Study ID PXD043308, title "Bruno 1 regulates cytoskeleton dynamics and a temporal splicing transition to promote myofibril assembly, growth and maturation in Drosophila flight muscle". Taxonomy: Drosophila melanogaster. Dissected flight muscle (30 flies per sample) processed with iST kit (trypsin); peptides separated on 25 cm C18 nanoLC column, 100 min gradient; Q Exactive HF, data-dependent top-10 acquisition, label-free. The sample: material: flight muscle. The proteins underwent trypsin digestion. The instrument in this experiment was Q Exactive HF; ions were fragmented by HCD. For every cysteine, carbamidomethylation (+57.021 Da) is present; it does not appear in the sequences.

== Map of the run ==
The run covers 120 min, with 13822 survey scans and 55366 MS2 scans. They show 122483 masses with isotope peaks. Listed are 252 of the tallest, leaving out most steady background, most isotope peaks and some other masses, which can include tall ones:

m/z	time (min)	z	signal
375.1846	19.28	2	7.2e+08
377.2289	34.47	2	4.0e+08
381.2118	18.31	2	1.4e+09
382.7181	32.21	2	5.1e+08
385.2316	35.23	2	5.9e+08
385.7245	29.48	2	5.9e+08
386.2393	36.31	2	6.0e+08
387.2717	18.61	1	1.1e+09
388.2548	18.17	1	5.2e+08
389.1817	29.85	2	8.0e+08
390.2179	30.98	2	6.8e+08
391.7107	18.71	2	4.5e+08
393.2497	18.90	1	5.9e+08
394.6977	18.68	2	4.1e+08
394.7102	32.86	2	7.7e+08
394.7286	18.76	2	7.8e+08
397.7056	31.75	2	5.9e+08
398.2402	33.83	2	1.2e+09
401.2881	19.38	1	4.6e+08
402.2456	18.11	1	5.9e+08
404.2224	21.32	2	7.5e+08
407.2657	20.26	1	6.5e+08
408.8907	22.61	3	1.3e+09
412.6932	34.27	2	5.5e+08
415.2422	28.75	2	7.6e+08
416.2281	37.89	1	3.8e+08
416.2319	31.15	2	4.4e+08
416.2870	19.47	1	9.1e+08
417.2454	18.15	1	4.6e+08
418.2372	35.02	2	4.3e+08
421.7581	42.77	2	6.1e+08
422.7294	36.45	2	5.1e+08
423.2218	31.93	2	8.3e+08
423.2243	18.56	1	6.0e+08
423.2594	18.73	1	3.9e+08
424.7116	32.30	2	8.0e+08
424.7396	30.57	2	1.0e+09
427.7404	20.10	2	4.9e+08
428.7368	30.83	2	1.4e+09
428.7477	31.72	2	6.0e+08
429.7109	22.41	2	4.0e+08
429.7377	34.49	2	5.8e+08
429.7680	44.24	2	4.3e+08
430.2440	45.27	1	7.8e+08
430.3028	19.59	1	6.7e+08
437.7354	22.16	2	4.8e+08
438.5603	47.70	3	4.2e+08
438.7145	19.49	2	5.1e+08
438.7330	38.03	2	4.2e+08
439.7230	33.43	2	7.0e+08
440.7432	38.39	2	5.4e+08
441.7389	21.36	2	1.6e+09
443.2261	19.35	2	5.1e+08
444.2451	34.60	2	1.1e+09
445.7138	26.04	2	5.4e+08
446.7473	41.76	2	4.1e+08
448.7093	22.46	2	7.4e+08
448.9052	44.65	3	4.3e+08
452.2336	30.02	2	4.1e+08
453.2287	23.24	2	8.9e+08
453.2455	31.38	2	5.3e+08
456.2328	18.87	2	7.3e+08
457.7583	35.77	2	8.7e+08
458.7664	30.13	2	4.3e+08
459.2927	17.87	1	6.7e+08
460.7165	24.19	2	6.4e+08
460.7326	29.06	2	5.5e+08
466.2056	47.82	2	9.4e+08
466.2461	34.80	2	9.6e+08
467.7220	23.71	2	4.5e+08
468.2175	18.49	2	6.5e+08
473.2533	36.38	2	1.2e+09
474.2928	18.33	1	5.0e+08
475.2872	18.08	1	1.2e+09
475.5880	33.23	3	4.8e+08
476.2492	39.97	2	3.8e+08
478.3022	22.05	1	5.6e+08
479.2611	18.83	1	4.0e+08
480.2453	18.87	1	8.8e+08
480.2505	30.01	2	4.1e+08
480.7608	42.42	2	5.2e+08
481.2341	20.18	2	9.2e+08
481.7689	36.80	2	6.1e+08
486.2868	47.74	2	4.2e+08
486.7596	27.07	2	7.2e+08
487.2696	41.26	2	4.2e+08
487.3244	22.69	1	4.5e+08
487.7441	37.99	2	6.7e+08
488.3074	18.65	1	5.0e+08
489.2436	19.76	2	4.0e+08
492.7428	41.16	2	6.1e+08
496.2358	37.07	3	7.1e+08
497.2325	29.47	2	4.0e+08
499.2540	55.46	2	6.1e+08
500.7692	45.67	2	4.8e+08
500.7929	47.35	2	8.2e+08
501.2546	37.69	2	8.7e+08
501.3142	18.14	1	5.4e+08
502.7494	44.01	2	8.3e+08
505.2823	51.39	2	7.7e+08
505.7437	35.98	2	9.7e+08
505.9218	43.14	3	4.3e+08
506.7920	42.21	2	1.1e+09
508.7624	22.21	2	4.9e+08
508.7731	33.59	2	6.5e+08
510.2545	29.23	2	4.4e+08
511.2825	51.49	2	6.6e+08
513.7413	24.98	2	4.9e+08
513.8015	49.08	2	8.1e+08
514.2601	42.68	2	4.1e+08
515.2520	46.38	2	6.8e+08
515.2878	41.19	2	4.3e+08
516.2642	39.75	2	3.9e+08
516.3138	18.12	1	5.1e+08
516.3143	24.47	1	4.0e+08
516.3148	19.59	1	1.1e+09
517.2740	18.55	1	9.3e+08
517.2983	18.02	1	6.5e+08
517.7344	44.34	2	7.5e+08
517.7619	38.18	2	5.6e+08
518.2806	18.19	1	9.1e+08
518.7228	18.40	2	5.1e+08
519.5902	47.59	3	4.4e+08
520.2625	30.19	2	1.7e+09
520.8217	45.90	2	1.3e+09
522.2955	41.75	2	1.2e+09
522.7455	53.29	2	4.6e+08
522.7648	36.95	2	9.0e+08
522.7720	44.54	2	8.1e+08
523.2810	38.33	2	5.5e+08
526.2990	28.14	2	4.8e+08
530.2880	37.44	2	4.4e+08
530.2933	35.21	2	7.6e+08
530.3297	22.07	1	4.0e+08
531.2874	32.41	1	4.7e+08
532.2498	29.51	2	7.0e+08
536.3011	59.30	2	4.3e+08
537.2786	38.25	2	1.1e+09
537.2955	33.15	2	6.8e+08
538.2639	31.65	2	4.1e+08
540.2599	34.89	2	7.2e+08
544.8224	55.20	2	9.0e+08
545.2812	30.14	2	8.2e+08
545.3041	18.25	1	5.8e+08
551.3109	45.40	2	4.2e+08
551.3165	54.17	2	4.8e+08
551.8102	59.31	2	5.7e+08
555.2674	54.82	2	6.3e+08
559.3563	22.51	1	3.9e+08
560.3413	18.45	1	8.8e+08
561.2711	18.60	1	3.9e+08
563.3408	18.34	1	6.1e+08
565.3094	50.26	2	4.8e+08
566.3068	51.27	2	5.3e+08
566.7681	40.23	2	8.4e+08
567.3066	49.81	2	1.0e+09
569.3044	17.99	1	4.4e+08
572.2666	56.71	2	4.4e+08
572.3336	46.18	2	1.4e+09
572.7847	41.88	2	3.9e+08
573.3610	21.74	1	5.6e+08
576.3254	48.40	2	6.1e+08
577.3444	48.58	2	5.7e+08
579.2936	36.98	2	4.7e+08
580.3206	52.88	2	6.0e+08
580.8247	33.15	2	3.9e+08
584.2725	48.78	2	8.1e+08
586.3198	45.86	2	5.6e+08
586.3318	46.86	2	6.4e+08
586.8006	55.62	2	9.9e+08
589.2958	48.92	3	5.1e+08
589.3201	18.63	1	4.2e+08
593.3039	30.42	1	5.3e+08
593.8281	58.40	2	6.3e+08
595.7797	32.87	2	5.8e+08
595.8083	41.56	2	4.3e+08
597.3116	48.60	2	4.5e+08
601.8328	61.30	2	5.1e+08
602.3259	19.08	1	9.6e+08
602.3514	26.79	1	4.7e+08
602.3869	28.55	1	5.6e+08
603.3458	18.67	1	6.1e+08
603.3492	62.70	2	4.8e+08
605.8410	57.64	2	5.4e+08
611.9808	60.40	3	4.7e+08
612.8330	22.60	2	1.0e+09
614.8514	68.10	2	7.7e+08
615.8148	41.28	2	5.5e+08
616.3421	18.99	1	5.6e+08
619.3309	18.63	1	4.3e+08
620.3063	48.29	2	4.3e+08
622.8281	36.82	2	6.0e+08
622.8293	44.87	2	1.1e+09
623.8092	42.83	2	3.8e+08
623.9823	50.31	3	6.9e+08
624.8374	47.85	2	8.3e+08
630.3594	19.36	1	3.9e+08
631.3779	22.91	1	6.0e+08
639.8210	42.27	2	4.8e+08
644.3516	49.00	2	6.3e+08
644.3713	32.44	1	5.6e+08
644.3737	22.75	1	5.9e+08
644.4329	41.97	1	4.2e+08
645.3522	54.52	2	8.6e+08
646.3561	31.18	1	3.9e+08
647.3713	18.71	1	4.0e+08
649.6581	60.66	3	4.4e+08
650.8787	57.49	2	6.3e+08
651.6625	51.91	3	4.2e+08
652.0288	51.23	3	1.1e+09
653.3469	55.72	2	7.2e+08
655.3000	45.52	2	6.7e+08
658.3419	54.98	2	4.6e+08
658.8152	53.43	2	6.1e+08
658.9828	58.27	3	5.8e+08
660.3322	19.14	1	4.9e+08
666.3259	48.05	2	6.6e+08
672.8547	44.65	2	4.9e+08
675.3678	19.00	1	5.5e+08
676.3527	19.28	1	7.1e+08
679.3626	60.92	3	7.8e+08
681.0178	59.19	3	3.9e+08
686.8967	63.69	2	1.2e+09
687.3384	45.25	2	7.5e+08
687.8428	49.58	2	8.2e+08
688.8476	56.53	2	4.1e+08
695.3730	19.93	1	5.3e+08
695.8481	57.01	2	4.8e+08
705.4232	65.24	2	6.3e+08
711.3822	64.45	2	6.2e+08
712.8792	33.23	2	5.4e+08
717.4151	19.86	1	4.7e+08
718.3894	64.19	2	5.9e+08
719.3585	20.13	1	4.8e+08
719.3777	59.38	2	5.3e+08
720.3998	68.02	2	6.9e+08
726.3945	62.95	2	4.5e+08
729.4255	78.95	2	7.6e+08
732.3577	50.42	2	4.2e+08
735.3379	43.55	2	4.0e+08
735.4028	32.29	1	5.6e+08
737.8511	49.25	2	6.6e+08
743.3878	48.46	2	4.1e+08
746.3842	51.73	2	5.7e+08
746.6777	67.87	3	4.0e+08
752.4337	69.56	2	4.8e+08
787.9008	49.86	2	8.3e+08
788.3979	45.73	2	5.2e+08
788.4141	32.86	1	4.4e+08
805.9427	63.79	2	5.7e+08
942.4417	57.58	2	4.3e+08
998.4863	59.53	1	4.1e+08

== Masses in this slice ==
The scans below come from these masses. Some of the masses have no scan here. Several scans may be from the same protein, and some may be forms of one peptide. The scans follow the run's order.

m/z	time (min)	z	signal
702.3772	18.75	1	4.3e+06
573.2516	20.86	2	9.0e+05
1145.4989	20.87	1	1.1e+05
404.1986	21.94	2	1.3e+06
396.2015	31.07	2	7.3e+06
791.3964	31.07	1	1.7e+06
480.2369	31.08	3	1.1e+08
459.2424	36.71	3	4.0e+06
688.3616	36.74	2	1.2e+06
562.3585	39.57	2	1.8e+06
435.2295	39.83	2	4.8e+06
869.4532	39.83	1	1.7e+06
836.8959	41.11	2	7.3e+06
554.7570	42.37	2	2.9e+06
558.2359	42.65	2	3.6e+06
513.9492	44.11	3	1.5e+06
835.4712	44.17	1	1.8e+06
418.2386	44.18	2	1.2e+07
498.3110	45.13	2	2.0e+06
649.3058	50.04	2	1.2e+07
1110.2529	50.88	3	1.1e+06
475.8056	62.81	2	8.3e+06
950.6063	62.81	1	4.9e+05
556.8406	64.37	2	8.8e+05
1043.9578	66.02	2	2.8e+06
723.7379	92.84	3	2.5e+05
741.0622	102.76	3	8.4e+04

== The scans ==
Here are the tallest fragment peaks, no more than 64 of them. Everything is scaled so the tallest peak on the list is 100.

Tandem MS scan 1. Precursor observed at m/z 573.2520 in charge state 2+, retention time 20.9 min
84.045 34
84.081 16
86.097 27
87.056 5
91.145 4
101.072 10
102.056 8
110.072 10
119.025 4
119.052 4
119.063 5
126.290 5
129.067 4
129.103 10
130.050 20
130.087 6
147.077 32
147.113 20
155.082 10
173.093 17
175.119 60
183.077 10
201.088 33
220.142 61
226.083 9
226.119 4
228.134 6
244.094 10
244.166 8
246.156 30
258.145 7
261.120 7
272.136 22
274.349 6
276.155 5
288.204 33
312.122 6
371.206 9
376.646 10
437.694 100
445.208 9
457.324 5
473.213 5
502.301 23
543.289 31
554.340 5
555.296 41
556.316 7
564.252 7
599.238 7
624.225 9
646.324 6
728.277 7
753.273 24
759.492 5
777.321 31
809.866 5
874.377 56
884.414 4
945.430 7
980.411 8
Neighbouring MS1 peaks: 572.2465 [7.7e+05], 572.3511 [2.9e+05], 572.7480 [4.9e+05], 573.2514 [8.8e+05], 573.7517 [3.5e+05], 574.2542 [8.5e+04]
Peak annotations: [(147.113, "y(1)"), (276.155, "y(2)"), (777.321, "y(7)"), (874.377, "y(8)"), (437.694, "y(8)(2+)"), (945.430, "y(9)"), (473.213, "y(9)(2+)"), (201.088, "b(2)"), (129.103, "y(1)-H2O"), (130.087, "y(1)-NH3"), (258.145, "y(2)-H2O"), (183.077, "b(2)-H2O"), (102.056, "a(1)"), (173.093, "a(2)"), (564.252, "parent-H2O(2+)"), (226.083, "GGE-H2O internal"), (226.119, "APG internal"), (244.094, "GGE internal"), (84.045, "Imm-E-H2O"), (84.081, "Imm-K-NH3")]
Match: EAAPGGEEEEK - secure
Protein: VhaAC45-related protein, isoform B (VhaAC45RP, Q0KHY8)

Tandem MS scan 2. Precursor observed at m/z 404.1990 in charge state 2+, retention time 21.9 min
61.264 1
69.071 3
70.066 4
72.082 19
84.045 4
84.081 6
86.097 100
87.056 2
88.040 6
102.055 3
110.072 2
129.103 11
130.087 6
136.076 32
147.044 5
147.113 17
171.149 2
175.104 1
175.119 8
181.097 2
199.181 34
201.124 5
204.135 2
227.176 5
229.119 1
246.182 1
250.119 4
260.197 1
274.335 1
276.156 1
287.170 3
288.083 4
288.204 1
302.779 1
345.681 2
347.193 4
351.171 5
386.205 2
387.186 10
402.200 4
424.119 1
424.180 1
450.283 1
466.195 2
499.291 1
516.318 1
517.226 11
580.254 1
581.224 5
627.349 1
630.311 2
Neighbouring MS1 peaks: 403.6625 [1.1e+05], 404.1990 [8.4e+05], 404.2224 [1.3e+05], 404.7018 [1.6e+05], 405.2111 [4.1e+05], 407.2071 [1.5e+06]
Peak annotations: [(147.113, "y(1)"), (351.171, "y(3)"), (466.195, "y(4)"), (581.224, "y(5)"), (227.176, "b(2)"), (129.103, "y(1)-H2O"), (130.087, "y(1)-NH3"), (287.170, "y(3)-CH4SO"), (402.200, "y(4)-CH4SO"), (517.226, "y(5)-CH4SO"), (630.311, "y(6)-CH4SO"), (199.181, "a(2)"), (201.124, "ID-CO internal"), (229.119, "ID internal"), (288.083, "DDG internal"), (84.081, "Imm-K-NH3"), (86.097, "Imm-L/I"), (88.040, "Imm-D")]
Match: IIDDGM(+15.99)K - probable
Protein: Receptor expression-enhancing protein (CG8331-RD, F0JAH0)

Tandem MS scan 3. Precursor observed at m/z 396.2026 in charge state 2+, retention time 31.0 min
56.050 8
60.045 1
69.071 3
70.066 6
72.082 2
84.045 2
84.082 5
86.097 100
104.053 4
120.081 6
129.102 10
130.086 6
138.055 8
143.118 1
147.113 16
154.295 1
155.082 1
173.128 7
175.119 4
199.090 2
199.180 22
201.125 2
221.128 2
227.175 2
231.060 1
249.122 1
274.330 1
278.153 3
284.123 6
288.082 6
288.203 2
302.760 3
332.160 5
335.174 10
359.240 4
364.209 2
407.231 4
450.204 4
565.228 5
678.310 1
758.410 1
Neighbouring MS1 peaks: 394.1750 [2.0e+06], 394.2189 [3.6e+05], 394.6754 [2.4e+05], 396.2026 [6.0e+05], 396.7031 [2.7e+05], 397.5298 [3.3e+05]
Relative to scan 2, the neutral mass is about 15.99 Da lighter. Recurring here: that scan's b(2) and y(1). Moved by the same mass: that scan's y(3) to 335.174, y(4) to 450.204, y(5) to 565.228.
Peak annotations: [(147.113, "y(1)"), (278.153, "y(2)"), (335.174, "y(3)"), (450.204, "y(4)"), (565.228, "y(5)"), (678.310, "y(6)"), (227.175, "b(2)"), (129.102, "y(1)-H2O"), (130.086, "y(1)-NH3"), (199.180, "a(2)"), (231.060, "DD internal"), (288.082, "DDG internal"), (84.082, "Imm-K-NH3"), (86.097, "Imm-L/I"), (104.053, "Imm-M")]
Match: IIDDGMK - secure
Protein: Receptor expression-enhancing protein (CG8331-RD, F0JAH0)

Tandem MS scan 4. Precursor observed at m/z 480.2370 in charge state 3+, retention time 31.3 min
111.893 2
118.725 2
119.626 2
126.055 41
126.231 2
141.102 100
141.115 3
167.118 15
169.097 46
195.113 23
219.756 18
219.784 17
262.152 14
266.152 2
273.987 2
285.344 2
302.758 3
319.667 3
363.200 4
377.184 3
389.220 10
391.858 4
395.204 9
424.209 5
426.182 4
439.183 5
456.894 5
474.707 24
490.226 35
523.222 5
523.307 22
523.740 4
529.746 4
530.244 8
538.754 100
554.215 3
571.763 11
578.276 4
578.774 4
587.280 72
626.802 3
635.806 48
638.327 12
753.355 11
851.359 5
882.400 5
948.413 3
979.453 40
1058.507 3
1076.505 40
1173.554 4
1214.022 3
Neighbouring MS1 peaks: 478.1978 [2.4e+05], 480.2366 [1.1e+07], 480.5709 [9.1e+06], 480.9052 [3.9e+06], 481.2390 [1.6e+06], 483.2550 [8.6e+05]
Peak annotations: none made
Match: not identified

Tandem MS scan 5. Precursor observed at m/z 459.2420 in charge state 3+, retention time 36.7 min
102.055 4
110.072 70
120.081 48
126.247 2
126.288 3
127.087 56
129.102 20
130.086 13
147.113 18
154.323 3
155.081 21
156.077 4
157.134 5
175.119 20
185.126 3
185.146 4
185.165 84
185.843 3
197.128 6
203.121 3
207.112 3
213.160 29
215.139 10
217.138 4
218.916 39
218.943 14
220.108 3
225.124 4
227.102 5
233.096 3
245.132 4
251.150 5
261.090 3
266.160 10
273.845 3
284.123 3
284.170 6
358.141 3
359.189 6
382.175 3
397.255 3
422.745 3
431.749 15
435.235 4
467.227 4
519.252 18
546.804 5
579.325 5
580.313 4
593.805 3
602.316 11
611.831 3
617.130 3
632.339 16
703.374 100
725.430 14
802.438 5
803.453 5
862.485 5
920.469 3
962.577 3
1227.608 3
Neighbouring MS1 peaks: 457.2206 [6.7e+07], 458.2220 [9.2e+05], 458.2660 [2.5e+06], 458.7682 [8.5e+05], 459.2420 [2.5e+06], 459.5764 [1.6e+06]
Peak annotations: [(147.113, "y(1)"), (284.170, "y(2)"), (397.255, "y(3)"), (725.430, "y(6)"), (862.485, "y(7)"), (431.749, "y(7)(2+)"), (546.804, "y(9)(2+)"), (155.081, "b(2)"), (284.123, "b(3)"), (129.102, "y(1)-H2O"), (130.086, "y(1)-NH3"), (266.160, "y(2)-H2O"), (422.745, "y(7)-H2O(2+)"), (602.316, "y(10)-H2O(2+)"), (127.087, "a(2)"), (358.141, "PEM internal"), (102.055, "Imm-E"), (110.072, "Imm-H")]
Match: GPEMVHNTLLHK - secure
Protein: Large ribosomal subunit protein uL16m (mRpL16, O46082)

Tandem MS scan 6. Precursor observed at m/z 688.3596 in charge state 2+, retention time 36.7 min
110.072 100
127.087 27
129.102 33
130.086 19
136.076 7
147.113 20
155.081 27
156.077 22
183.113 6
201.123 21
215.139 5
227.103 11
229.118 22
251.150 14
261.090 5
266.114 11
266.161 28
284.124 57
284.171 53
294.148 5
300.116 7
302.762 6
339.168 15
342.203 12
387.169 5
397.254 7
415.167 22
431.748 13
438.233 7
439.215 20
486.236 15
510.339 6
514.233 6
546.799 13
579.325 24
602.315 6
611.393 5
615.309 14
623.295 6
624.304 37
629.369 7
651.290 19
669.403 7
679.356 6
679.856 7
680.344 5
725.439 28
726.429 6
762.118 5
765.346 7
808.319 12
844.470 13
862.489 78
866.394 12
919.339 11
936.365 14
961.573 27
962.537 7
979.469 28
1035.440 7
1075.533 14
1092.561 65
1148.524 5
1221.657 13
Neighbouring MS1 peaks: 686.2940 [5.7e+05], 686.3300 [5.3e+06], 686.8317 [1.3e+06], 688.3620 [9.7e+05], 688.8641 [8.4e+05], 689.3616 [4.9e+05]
Same neutral mass as scan 5, in a different charge state and at about the same time. The peaks in common include that scan's b(3), y(1), y(2), y(3), y(6), y(7), y(7)(2+) and y(9)(2+).
Peak annotations: [(147.113, "y(1)"), (284.171, "y(2)"), (397.254, "y(3)"), (510.339, "y(4)"), (611.393, "y(5)"), (725.439, "y(6)"), (862.489, "y(7)"), (431.748, "y(7)(2+)"), (961.573, "y(8)"), (546.799, "y(9)(2+)"), (1221.657, "y(10)"), (155.081, "b(2)"), (284.124, "b(3)"), (415.167, "b(4)"), (514.233, "b(5)"), (651.290, "b(6)"), (765.346, "b(7)"), (866.394, "b(8)"), (979.469, "b(9)"), (1092.561, "b(10)"), (615.309, "b(11)(2+)"), (129.102, "y(1)-H2O"), (130.086, "y(1)-NH3"), (266.161, "y(2)-H2O"), (844.470, "y(7)-H2O"), (602.315, "y(10)-H2O(2+)"), (266.114, "b(3)-H2O"), (1075.533, "b(10)-NH3"), (127.087, "a(2)"), (387.169, "a(4)"), (486.236, "a(5)"), (623.295, "a(6)"), (679.356, "parent-H2O(2+)"), (679.856, "parent-NH3(2+)"), (215.139, "TL internal"), (227.103, "PE internal"), (251.150, "LH internal"), (261.090, "EM internal"), (110.072, "Imm-H")]
Match: GPEMVHNTLLHK - secure
Protein: Large ribosomal subunit protein uL16m (mRpL16, O46082)

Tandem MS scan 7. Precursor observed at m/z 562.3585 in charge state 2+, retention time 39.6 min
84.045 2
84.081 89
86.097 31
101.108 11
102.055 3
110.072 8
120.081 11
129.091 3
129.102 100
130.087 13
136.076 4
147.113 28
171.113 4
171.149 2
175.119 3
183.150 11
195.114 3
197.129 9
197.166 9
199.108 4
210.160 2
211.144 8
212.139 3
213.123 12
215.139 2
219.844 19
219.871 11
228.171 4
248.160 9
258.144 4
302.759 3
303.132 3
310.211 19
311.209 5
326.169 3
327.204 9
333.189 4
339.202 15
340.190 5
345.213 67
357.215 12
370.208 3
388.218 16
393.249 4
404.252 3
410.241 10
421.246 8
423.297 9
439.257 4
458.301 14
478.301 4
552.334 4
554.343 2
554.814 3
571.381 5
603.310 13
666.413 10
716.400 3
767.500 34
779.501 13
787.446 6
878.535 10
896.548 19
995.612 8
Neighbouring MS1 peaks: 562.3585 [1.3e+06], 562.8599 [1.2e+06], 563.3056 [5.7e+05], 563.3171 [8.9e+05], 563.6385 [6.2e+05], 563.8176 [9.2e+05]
Peak annotations: [(147.113, "y(1)"), (248.160, "y(2)"), (345.213, "y(3)"), (458.301, "y(4)"), (571.381, "y(5)"), (767.500, "y(7)"), (896.548, "y(8)"), (995.612, "y(9)"), (228.171, "b(2)"), (357.215, "b(3)"), (666.413, "b(6)"), (779.501, "b(7)"), (129.102, "y(1)-H2O"), (130.087, "y(1)-NH3"), (327.204, "y(3)-H2O"), (878.535, "y(8)-H2O"), (210.160, "b(2)-H2O"), (211.144, "b(2)-NH3"), (339.202, "b(3)-H2O"), (340.190, "b(3)-NH3"), (101.108, "a(1)"), (171.113, "PT-CO internal"), (197.129, "PV internal"), (199.108, "PT internal"), (310.211, "PVI internal"), (326.169, "VEP internal"), (423.297, "PVIL internal"), (439.257, "EPVI internal"), (84.045, "Imm-E-H2O"), (84.081, "Imm-K-NH3"), (86.097, "Imm-L/I"), (102.055, "Imm-E")]
Match: KVEPVILPTK - secure
Protein: Mitochondrial ribosomal protein S34 (mRpS34, Q9VV39)

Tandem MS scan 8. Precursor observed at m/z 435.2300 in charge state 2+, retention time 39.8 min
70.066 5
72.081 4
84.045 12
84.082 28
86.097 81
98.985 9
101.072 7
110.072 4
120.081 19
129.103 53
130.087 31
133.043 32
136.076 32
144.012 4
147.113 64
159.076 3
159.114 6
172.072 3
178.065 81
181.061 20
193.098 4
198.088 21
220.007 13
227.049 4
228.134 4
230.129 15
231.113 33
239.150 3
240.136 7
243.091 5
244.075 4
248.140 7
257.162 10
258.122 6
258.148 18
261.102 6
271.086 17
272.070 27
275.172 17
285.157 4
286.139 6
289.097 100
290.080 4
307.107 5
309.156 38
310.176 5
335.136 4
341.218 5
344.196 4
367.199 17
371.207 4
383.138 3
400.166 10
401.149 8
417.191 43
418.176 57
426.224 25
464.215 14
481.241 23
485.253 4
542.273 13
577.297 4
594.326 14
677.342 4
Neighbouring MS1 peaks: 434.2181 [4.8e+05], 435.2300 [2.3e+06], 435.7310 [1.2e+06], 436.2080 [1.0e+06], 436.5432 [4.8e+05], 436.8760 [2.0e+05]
Peak annotations: [(147.113, "y(1)"), (310.176, "y(2)"), (367.199, "y(3)"), (481.241, "y(4)"), (594.326, "y(5)"), (129.103, "y(1)-H2O"), (130.087, "y(1)-NH3"), (464.215, "y(4)-NH3"), (577.297, "y(5)-NH3"), (258.122, "b(2)-H2O"), (485.253, "b(4)-H2O"), (542.273, "b(5)-H2O"), (101.072, "a(1)"), (248.140, "a(2)"), (426.224, "parent-H2O(2+)"), (285.157, "LNG internal"), (335.136, "NGY internal"), (84.045, "Imm-Q-NH3"), (84.082, "Imm-K-NH3"), (86.097, "Imm-L/I"), (120.081, "Imm-F"), (136.076, "Imm-Y")]
Match: QFLNGYK - secure
Protein: Receptor expression-enhancing protein (CG8331-RD, F0JAH0)

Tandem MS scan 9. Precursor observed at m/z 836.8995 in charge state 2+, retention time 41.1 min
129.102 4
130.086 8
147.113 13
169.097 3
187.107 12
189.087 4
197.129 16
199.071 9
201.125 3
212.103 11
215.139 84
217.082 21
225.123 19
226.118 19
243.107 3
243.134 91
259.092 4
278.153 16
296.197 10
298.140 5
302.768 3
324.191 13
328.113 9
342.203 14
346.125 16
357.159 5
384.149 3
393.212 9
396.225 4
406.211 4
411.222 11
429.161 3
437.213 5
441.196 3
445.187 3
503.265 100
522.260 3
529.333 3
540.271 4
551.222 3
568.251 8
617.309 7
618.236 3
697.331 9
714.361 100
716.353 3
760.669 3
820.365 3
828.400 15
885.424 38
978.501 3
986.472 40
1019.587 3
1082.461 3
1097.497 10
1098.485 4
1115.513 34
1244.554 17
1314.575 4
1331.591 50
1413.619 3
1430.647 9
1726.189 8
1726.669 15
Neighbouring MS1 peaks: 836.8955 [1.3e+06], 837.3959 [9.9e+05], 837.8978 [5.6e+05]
Peak annotations: [(147.113, "y(1)"), (278.153, "y(2)"), (406.211, "y(3)"), (503.265, "y(4)"), (617.309, "y(5)"), (714.361, "y(6)"), (828.400, "y(7)"), (885.424, "y(8)"), (986.472, "y(9)"), (1115.513, "y(10)"), (1244.554, "y(11)"), (1331.591, "y(12)"), (1430.647, "y(13)"), (243.134, "b(2)"), (342.203, "b(3)"), (129.102, "y(1)-H2O"), (130.086, "y(1)-NH3"), (697.331, "y(6)-NH3"), (1097.497, "y(10)-H2O"), (1098.485, "y(10)-NH3"), (1314.575, "y(12)-NH3"), (1413.619, "y(13)-NH3"), (225.123, "b(2)-H2O"), (324.191, "b(3)-H2O"), (411.222, "b(4)-H2O"), (540.271, "b(5)-H2O"), (215.139, "a(2)"), (169.097, "VS-H2O internal"), (187.107, "VS internal"), (189.087, "SE-CO internal"), (199.071, "SE-H2O internal"), (212.103, "NP internal"), (217.082, "SE internal"), (226.118, "PQ internal"), (259.092, "EE internal"), (328.113, "SEE-H2O internal"), (346.125, "SEE internal"), (357.159, "PQM internal"), (437.213, "PNPQ internal"), (568.251, "PNPQM internal")]
Match: ELVSEETGNPNPQMK - secure
Protein: Mitochondrial ribosomal protein S34 (mRpS34, Q9VV39)

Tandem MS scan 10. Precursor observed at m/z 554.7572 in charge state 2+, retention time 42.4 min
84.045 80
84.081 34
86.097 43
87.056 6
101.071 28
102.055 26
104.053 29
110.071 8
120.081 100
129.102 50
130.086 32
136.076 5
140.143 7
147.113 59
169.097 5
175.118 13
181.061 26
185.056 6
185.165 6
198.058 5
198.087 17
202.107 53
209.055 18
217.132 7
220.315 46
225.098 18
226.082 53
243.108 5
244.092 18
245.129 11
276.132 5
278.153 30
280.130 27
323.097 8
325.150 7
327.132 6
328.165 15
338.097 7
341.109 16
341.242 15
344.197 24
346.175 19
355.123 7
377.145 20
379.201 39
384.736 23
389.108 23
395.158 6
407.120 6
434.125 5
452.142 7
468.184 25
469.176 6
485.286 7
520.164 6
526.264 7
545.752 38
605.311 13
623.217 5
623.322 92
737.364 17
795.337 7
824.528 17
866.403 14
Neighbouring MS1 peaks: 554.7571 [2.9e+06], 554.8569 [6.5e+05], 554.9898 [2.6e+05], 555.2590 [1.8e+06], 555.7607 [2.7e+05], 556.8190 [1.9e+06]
Peak annotations: [(147.113, "y(1)"), (278.153, "y(2)"), (379.201, "y(3)"), (526.264, "y(4)"), (623.322, "y(5)"), (737.364, "y(6)"), (866.403, "y(7)"), (243.108, "b(2)"), (129.102, "y(1)-H2O"), (130.086, "y(1)-NH3"), (605.311, "y(5)-H2O"), (225.098, "b(2)-H2O"), (226.082, "b(2)-NH3"), (355.123, "b(3)-NH3"), (468.184, "b(4)-H2O"), (101.071, "a(1)"), (545.752, "parent-H2O(2+)"), (217.132, "PF-CO internal"), (244.092, "NE internal"), (245.129, "PF internal"), (328.165, "PFT-H2O internal"), (346.175, "PFT internal"), (84.045, "Imm-E-H2O"), (84.081, "Imm-K-NH3"), (87.056, "Imm-N"), (102.055, "Imm-E"), (104.053, "Imm-M"), (120.081, "Imm-F")]
Match: QNENPFTMK - secure
Protein: Large ribosomal subunit protein uL16m (mRpL16, O46082)

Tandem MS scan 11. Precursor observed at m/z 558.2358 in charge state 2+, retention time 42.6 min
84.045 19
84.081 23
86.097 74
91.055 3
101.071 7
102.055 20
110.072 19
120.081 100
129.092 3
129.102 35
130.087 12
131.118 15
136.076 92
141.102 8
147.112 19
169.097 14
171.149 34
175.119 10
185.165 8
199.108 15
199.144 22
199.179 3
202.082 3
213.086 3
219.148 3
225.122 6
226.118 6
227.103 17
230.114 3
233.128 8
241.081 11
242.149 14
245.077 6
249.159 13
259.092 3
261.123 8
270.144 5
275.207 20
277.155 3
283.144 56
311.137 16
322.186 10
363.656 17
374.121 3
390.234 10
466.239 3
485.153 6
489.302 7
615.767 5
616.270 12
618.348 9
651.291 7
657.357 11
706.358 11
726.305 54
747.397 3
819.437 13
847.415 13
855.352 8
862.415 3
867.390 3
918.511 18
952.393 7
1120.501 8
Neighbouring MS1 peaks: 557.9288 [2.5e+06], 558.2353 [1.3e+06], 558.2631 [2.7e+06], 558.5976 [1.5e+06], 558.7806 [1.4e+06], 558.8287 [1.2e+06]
Peak annotations: [(175.119, "y(1)"), (726.305, "y(5)"), (363.656, "y(5)(2+)"), (855.352, "y(6)"), (952.393, "y(7)"), (261.123, "b(2)"), (233.128, "a(2)"), (84.045, "Imm-E-H2O"), (102.055, "Imm-E"), (136.076, "Imm-Y")]
Match: YPEPCYMR - secure
Protein: Mitochondrial ribosomal protein S34 (mRpS34, Q9VV39)
Likely co-fragmented peptide: FYIQEEDEEVDKK/3 at m/z 557.93, with y(1) 147.112, y(2) 275.207, b(2) 311.137, y(3) 390.234, y(4) 489.302, y(5) 618.348, y(7) 862.415, y(9) 1120.501

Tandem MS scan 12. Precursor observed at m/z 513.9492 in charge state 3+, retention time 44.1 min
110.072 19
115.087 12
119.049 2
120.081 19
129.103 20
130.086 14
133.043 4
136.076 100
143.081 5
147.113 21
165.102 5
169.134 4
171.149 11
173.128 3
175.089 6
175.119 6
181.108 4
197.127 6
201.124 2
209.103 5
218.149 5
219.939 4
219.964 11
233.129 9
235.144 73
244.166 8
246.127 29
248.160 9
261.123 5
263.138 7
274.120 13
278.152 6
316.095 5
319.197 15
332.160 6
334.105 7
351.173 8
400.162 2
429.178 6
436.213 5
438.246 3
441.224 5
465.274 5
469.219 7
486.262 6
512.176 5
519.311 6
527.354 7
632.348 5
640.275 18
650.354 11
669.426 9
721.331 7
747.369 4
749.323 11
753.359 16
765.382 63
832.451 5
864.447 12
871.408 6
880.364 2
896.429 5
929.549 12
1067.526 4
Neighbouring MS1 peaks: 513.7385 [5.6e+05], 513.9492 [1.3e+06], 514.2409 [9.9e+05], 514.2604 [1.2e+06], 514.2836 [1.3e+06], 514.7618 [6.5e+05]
Peak annotations: [(147.113, "y(1)"), (218.149, "y(2)"), (527.354, "y(5)"), (669.426, "y(7)"), (929.549, "y(9)"), (465.274, "y(9)(2+)"), (143.081, "b(2)"), (871.408, "b(8)"), (436.213, "b(8)(2+)"), (129.103, "y(1)-H2O"), (130.086, "y(1)-NH3"), (201.124, "y(2)-NH3"), (115.087, "a(2)"), (332.160, "APY internal"), (469.219, "PYAH internal"), (110.072, "Imm-H"), (136.076, "Imm-Y")]
Match: AAPYAHPYAAPVLAK - favoured
Protein: Uncharacterized protein (Dmel\CG14095, Q9VVZ4), if the peptide is right

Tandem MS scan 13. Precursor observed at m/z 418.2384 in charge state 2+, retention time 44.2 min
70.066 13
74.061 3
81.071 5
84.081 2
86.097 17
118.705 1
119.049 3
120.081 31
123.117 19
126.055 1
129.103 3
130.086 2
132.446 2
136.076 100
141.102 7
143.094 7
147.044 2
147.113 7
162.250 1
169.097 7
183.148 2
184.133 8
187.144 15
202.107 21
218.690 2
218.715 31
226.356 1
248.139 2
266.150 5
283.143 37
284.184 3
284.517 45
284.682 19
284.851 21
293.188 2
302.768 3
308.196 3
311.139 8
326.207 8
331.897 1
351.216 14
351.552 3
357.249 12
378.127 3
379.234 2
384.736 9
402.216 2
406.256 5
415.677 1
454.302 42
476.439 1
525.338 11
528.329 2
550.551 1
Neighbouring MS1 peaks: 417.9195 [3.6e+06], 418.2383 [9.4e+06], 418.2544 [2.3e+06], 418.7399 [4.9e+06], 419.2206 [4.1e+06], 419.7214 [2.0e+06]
Peak annotations: [(147.113, "y(1)"), (357.249, "y(3)"), (454.302, "y(4)"), (525.338, "y(5)"), (311.139, "b(2)"), (129.103, "y(1)-H2O"), (130.086, "y(1)-NH3"), (283.143, "a(2)"), (141.102, "AP-CO internal"), (169.097, "AP internal"), (266.150, "APP internal"), (308.196, "PPI internal"), (379.234, "APPI internal"), (70.066, "Imm-P"), (84.081, "Imm-K-NH3"), (86.097, "Imm-L/I"), (120.081, "Imm-F"), (136.076, "Imm-Y")]
Match: YFAPPIK - probable
Protein: Large ribosomal subunit protein uL16m (mRpL16, O46082)

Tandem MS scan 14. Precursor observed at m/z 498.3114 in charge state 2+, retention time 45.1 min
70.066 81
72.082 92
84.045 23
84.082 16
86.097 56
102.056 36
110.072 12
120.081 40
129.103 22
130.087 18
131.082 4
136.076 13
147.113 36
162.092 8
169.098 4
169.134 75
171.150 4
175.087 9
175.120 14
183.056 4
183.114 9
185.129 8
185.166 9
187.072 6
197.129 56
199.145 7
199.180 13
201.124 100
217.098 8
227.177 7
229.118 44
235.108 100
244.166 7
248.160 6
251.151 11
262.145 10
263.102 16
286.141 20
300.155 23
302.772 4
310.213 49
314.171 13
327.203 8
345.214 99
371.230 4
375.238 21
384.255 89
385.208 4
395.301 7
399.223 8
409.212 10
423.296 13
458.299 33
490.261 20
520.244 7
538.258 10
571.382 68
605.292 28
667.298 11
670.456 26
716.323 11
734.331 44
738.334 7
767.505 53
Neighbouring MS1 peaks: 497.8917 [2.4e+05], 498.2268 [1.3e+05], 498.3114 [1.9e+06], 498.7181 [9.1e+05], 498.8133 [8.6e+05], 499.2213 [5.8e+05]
Against scan 7, the neutral mass is about 128.09 Da lighter. Recurring here: that scan's y(1), y(2), y(3), y(4), y(5) and y(7). Shifted by that mass: scan 7's b(3) to 229.118 (b(2) here).
Peak annotations: [(147.113, "y(1)"), (248.160, "y(2)"), (345.214, "y(3)"), (458.299, "y(4)"), (571.382, "y(5)"), (670.456, "y(6)"), (767.505, "y(7)"), (384.255, "y(7)(2+)"), (229.118, "b(2)"), (129.103, "y(1)-H2O"), (130.087, "y(1)-NH3"), (327.203, "y(3)-H2O"), (201.124, "a(2)"), (169.134, "PV-CO internal"), (197.129, "PV internal"), (199.180, "IL-CO internal"), (227.177, "IL internal"), (310.213, "PVI internal"), (423.296, "PVIL internal"), (70.066, "Imm-P"), (72.082, "Imm-V"), (84.045, "Imm-E-H2O"), (84.082, "Imm-K-NH3"), (86.097, "Imm-L/I"), (102.056, "Imm-E")]
Match: VEPVILPTK - secure
Protein: Mitochondrial ribosomal protein S34 (mRpS34, Q9VV39)

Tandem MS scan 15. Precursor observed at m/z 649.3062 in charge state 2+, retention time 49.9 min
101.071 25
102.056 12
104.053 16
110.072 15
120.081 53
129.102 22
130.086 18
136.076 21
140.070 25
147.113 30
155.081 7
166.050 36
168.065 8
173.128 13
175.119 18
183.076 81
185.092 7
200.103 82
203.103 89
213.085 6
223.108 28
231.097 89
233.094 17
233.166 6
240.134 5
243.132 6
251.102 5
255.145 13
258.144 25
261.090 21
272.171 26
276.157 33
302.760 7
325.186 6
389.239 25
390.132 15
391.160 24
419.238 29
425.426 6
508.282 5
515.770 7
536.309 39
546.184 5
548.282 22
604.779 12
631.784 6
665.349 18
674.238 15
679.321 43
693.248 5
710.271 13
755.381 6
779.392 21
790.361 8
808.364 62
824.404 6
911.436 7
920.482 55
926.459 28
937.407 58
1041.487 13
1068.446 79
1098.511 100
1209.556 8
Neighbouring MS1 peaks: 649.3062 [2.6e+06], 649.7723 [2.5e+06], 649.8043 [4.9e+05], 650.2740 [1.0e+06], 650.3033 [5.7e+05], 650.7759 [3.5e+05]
Peak annotations: [(147.113, "y(1)"), (276.157, "y(2)"), (389.239, "y(3)"), (536.309, "y(4)"), (665.349, "y(5)"), (779.392, "y(6)"), (926.459, "y(7)"), (1041.487, "y(8)"), (1098.511, "y(9)"), (200.103, "b(2)"), (129.102, "y(1)-H2O"), (130.086, "y(1)-NH3"), (258.144, "y(2)-H2O"), (604.779, "y(10)-H2O(2+)"), (183.076, "b(2)-NH3"), (391.160, "FNE internal"), (101.071, "Imm-Q"), (102.056, "Imm-E"), (120.081, "Imm-F")]
Match: AQGDFNEFIEK - secure
Protein: Neuropeptide-like 2 (Nplp2, Q9VU58)
Likely co-fragmented peptide: TEMEEMEFPR/2 at m/z 649.77, with y(1) 175.119, b(2) 231.097, y(2) 272.171, y(3) 419.238, y(4) 548.282, y(5) 679.321, y(6) 808.364, y(7) 937.407, y(8) 1068.446

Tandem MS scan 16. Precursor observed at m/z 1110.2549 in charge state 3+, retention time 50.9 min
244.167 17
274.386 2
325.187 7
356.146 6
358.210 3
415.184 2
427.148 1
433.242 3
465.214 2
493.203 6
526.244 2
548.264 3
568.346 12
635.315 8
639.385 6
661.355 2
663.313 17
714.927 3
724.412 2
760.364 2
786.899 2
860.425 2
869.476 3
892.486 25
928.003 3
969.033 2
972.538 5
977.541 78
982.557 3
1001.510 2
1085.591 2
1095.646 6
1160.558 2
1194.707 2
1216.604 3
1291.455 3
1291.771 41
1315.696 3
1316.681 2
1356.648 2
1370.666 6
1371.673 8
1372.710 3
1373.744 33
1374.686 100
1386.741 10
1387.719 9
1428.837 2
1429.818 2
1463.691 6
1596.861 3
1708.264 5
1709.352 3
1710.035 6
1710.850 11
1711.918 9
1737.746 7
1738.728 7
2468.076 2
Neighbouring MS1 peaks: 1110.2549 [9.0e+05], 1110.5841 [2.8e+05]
Peak annotations: none made
Match: no peptide assigned

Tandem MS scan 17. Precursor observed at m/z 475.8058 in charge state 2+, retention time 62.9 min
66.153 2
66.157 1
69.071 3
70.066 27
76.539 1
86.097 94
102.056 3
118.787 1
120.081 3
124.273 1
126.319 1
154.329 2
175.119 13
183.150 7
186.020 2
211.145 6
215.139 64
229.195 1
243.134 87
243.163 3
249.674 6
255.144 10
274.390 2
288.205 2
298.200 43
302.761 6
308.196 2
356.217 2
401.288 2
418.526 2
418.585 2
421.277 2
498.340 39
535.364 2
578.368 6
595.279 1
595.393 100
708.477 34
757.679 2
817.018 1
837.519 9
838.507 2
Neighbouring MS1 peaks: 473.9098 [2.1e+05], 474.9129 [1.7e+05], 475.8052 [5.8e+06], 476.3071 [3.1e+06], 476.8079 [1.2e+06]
Peak annotations: [(175.119, "y(1)"), (288.205, "y(2)"), (401.288, "y(3)"), (498.340, "y(4)"), (249.674, "y(4)(2+)"), (595.393, "y(5)"), (298.200, "y(5)(2+)"), (708.477, "y(6)"), (837.519, "y(7)"), (243.134, "b(2)"), (356.217, "b(3)"), (578.368, "y(5)-NH3"), (215.139, "a(2)"), (183.150, "LP-CO internal"), (211.145, "LP internal"), (308.196, "LPP internal"), (70.066, "Imm-P"), (86.097, "Imm-L/I"), (102.056, "Imm-E")]
Match: IELPPLLR - secure
Protein: Mitochondrial ribosomal protein S34 (mRpS34, Q9VV39)

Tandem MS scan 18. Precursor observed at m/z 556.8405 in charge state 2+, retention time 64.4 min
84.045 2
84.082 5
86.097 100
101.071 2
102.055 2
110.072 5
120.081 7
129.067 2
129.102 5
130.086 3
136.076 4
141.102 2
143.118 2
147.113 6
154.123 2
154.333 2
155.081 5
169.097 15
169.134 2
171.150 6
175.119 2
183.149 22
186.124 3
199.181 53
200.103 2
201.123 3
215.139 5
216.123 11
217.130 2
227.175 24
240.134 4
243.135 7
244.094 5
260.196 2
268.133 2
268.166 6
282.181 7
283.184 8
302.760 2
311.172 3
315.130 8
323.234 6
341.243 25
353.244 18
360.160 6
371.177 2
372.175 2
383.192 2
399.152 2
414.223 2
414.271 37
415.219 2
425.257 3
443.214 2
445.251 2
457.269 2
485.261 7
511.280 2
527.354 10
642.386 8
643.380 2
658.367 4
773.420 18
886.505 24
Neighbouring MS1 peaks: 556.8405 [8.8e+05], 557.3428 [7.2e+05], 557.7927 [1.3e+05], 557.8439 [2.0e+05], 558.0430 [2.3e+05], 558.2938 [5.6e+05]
Peak annotations: [(147.113, "y(1)"), (260.196, "y(2)"), (414.271, "y(4)"), (527.354, "y(5)"), (642.386, "y(6)"), (773.420, "y(7)"), (886.505, "y(8)"), (227.175, "b(2)"), (129.102, "y(1)-H2O"), (130.086, "y(1)-NH3"), (199.181, "a(2)"), (155.081, "PG internal"), (268.166, "LPG internal"), (360.160, "IMD internal"), (383.192, "DLPG internal"), (84.082, "Imm-K-NH3"), (86.097, "Imm-L/I")]
Match: IIIMDLPGIK - secure
Protein: Ubiquitin carboxyl-terminal hydrolase MINDY-3 homolog (mindy3, Q9VWN5)

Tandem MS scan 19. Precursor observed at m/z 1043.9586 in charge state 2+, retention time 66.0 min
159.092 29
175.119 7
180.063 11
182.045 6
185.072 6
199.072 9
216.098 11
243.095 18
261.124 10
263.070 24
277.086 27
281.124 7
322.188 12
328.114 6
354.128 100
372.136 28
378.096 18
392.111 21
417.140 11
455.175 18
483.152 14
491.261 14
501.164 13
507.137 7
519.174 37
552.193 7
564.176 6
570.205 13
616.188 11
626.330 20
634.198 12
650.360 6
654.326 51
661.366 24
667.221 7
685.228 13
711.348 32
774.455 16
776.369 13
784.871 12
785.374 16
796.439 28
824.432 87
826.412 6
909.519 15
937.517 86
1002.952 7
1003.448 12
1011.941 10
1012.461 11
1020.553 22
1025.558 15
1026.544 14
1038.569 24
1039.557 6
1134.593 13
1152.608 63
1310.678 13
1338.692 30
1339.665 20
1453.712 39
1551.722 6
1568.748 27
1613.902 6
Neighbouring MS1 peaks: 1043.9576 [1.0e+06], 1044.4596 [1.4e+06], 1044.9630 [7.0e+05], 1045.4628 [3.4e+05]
Peak annotations: none made
Match: not identified

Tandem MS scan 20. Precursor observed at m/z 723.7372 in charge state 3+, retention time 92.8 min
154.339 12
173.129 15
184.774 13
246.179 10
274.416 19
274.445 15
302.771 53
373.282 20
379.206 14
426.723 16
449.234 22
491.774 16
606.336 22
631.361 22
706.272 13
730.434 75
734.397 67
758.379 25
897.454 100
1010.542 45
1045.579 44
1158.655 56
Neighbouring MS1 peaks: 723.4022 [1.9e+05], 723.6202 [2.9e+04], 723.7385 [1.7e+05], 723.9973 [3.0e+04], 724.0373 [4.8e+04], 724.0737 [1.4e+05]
Peak annotations: [(373.282, "y(3)"), (631.361, "y(5)"), (730.434, "y(6)"), (1045.579, "y(9)"), (1158.655, "y(10)"), (379.206, "b(3)"), (606.336, "b(6)"), (734.397, "b(7)"), (897.454, "b(8)"), (449.234, "b(8)(2+)"), (1010.542, "b(9)")]
Match: IQHAGVQYILDTVVEELLK with an M+1 precursor - secure
Protein: Alpha-mannosidase (Q29QV3)

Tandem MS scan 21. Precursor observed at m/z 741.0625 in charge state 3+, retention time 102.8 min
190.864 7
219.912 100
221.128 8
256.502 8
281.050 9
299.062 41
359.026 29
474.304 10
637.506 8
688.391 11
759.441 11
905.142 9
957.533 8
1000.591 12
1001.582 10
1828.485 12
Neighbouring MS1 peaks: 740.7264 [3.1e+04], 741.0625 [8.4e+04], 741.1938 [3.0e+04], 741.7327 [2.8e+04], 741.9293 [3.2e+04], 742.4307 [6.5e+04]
Peak annotations: [(474.304, "y(4)"), (688.391, "y(6)"), (759.441, "y(7)"), (1000.591, "y(9)"), (221.128, "a(2)")]
Match: TFDCATLAAGLVLQAVDSVLR with an M+1 precursor - uncertain
Protein: Protein deacetylase HDAC6 (HDAC6, M9PJN5), if the peptide is right

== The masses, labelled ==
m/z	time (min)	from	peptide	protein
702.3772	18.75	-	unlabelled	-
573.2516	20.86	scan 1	EAAPGGEEEEK	VhaAC45RP
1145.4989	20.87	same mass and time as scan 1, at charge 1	EAAPGGEEEEK	VhaAC45RP
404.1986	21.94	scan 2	IIDDGM(+15.99)K	Receptor expression-enhancing protein (F0JAH0)
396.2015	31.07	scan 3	IIDDGMK	Receptor expression-enhancing protein (F0JAH0)
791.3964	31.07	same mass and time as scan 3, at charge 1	IIDDGMK	Receptor expression-enhancing protein (F0JAH0)
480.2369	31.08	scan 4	unlabelled	-
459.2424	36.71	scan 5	GPEMVHNTLLHK	mRpL16
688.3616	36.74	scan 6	GPEMVHNTLLHK	mRpL16
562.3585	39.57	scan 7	KVEPVILPTK	mRpS34
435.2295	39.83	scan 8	QFLNGYK	Receptor expression-enhancing protein (F0JAH0)
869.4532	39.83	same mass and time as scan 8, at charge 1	QFLNGYK	Receptor expression-enhancing protein (F0JAH0)
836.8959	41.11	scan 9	ELVSEETGNPNPQMK	mRpS34
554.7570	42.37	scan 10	QNENPFTMK	mRpL16
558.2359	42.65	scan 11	YPEPCYMR	mRpS34
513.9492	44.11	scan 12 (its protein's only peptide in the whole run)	AAPYAHPYAAPVLAK (uncertain)	Uncharacterized protein (Q9VVZ4), if the peptide is right (rests on one peptide)
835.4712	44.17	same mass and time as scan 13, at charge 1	YFAPPIK	mRpL16
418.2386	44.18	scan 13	YFAPPIK	mRpL16
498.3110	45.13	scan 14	VEPVILPTK	mRpS34
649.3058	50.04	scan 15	AQGDFNEFIEK	Nplp2
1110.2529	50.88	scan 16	unlabelled	-
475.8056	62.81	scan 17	IELPPLLR	mRpS34
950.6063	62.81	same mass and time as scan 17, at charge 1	IELPPLLR	mRpS34
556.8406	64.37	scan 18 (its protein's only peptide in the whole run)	IIIMDLPGIK	mindy3 (rests on one peptide)
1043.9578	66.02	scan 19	unlabelled	-
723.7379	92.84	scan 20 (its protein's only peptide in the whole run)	IQHAGVQYILDTVVEELLK with an M+1 precursor	Alpha-mannosidase (Q29QV3) (rests on one peptide)
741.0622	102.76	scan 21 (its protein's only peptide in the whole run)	TFDCATLAAGLVLQAVDSVLR with an M+1 precursor (uncertain)	HDAC6, if the peptide is right (rests on one peptide)

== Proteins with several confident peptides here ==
- Scans 2, 3 and 8: 2 peptides of Receptor expression-enhancing protein (CG8331-RD, F0JAH0). These scans cover residues 30-36 and 186-192 of its 201 residues.
- Scans 5, 6, 10 and 13: 3 peptides of Large ribosomal subunit protein uL16m (mRpL16, O46082). These scans cover residues 41-47, 86-97 and 220-228 of its 254 residues.
- Scans 7, 9, 11, 14 and 17: 5 peptides of Mitochondrial ribosomal protein S34 (mRpS34, Q9VV39). These scans cover residues 44-51 and 113-145 of its 188 residues.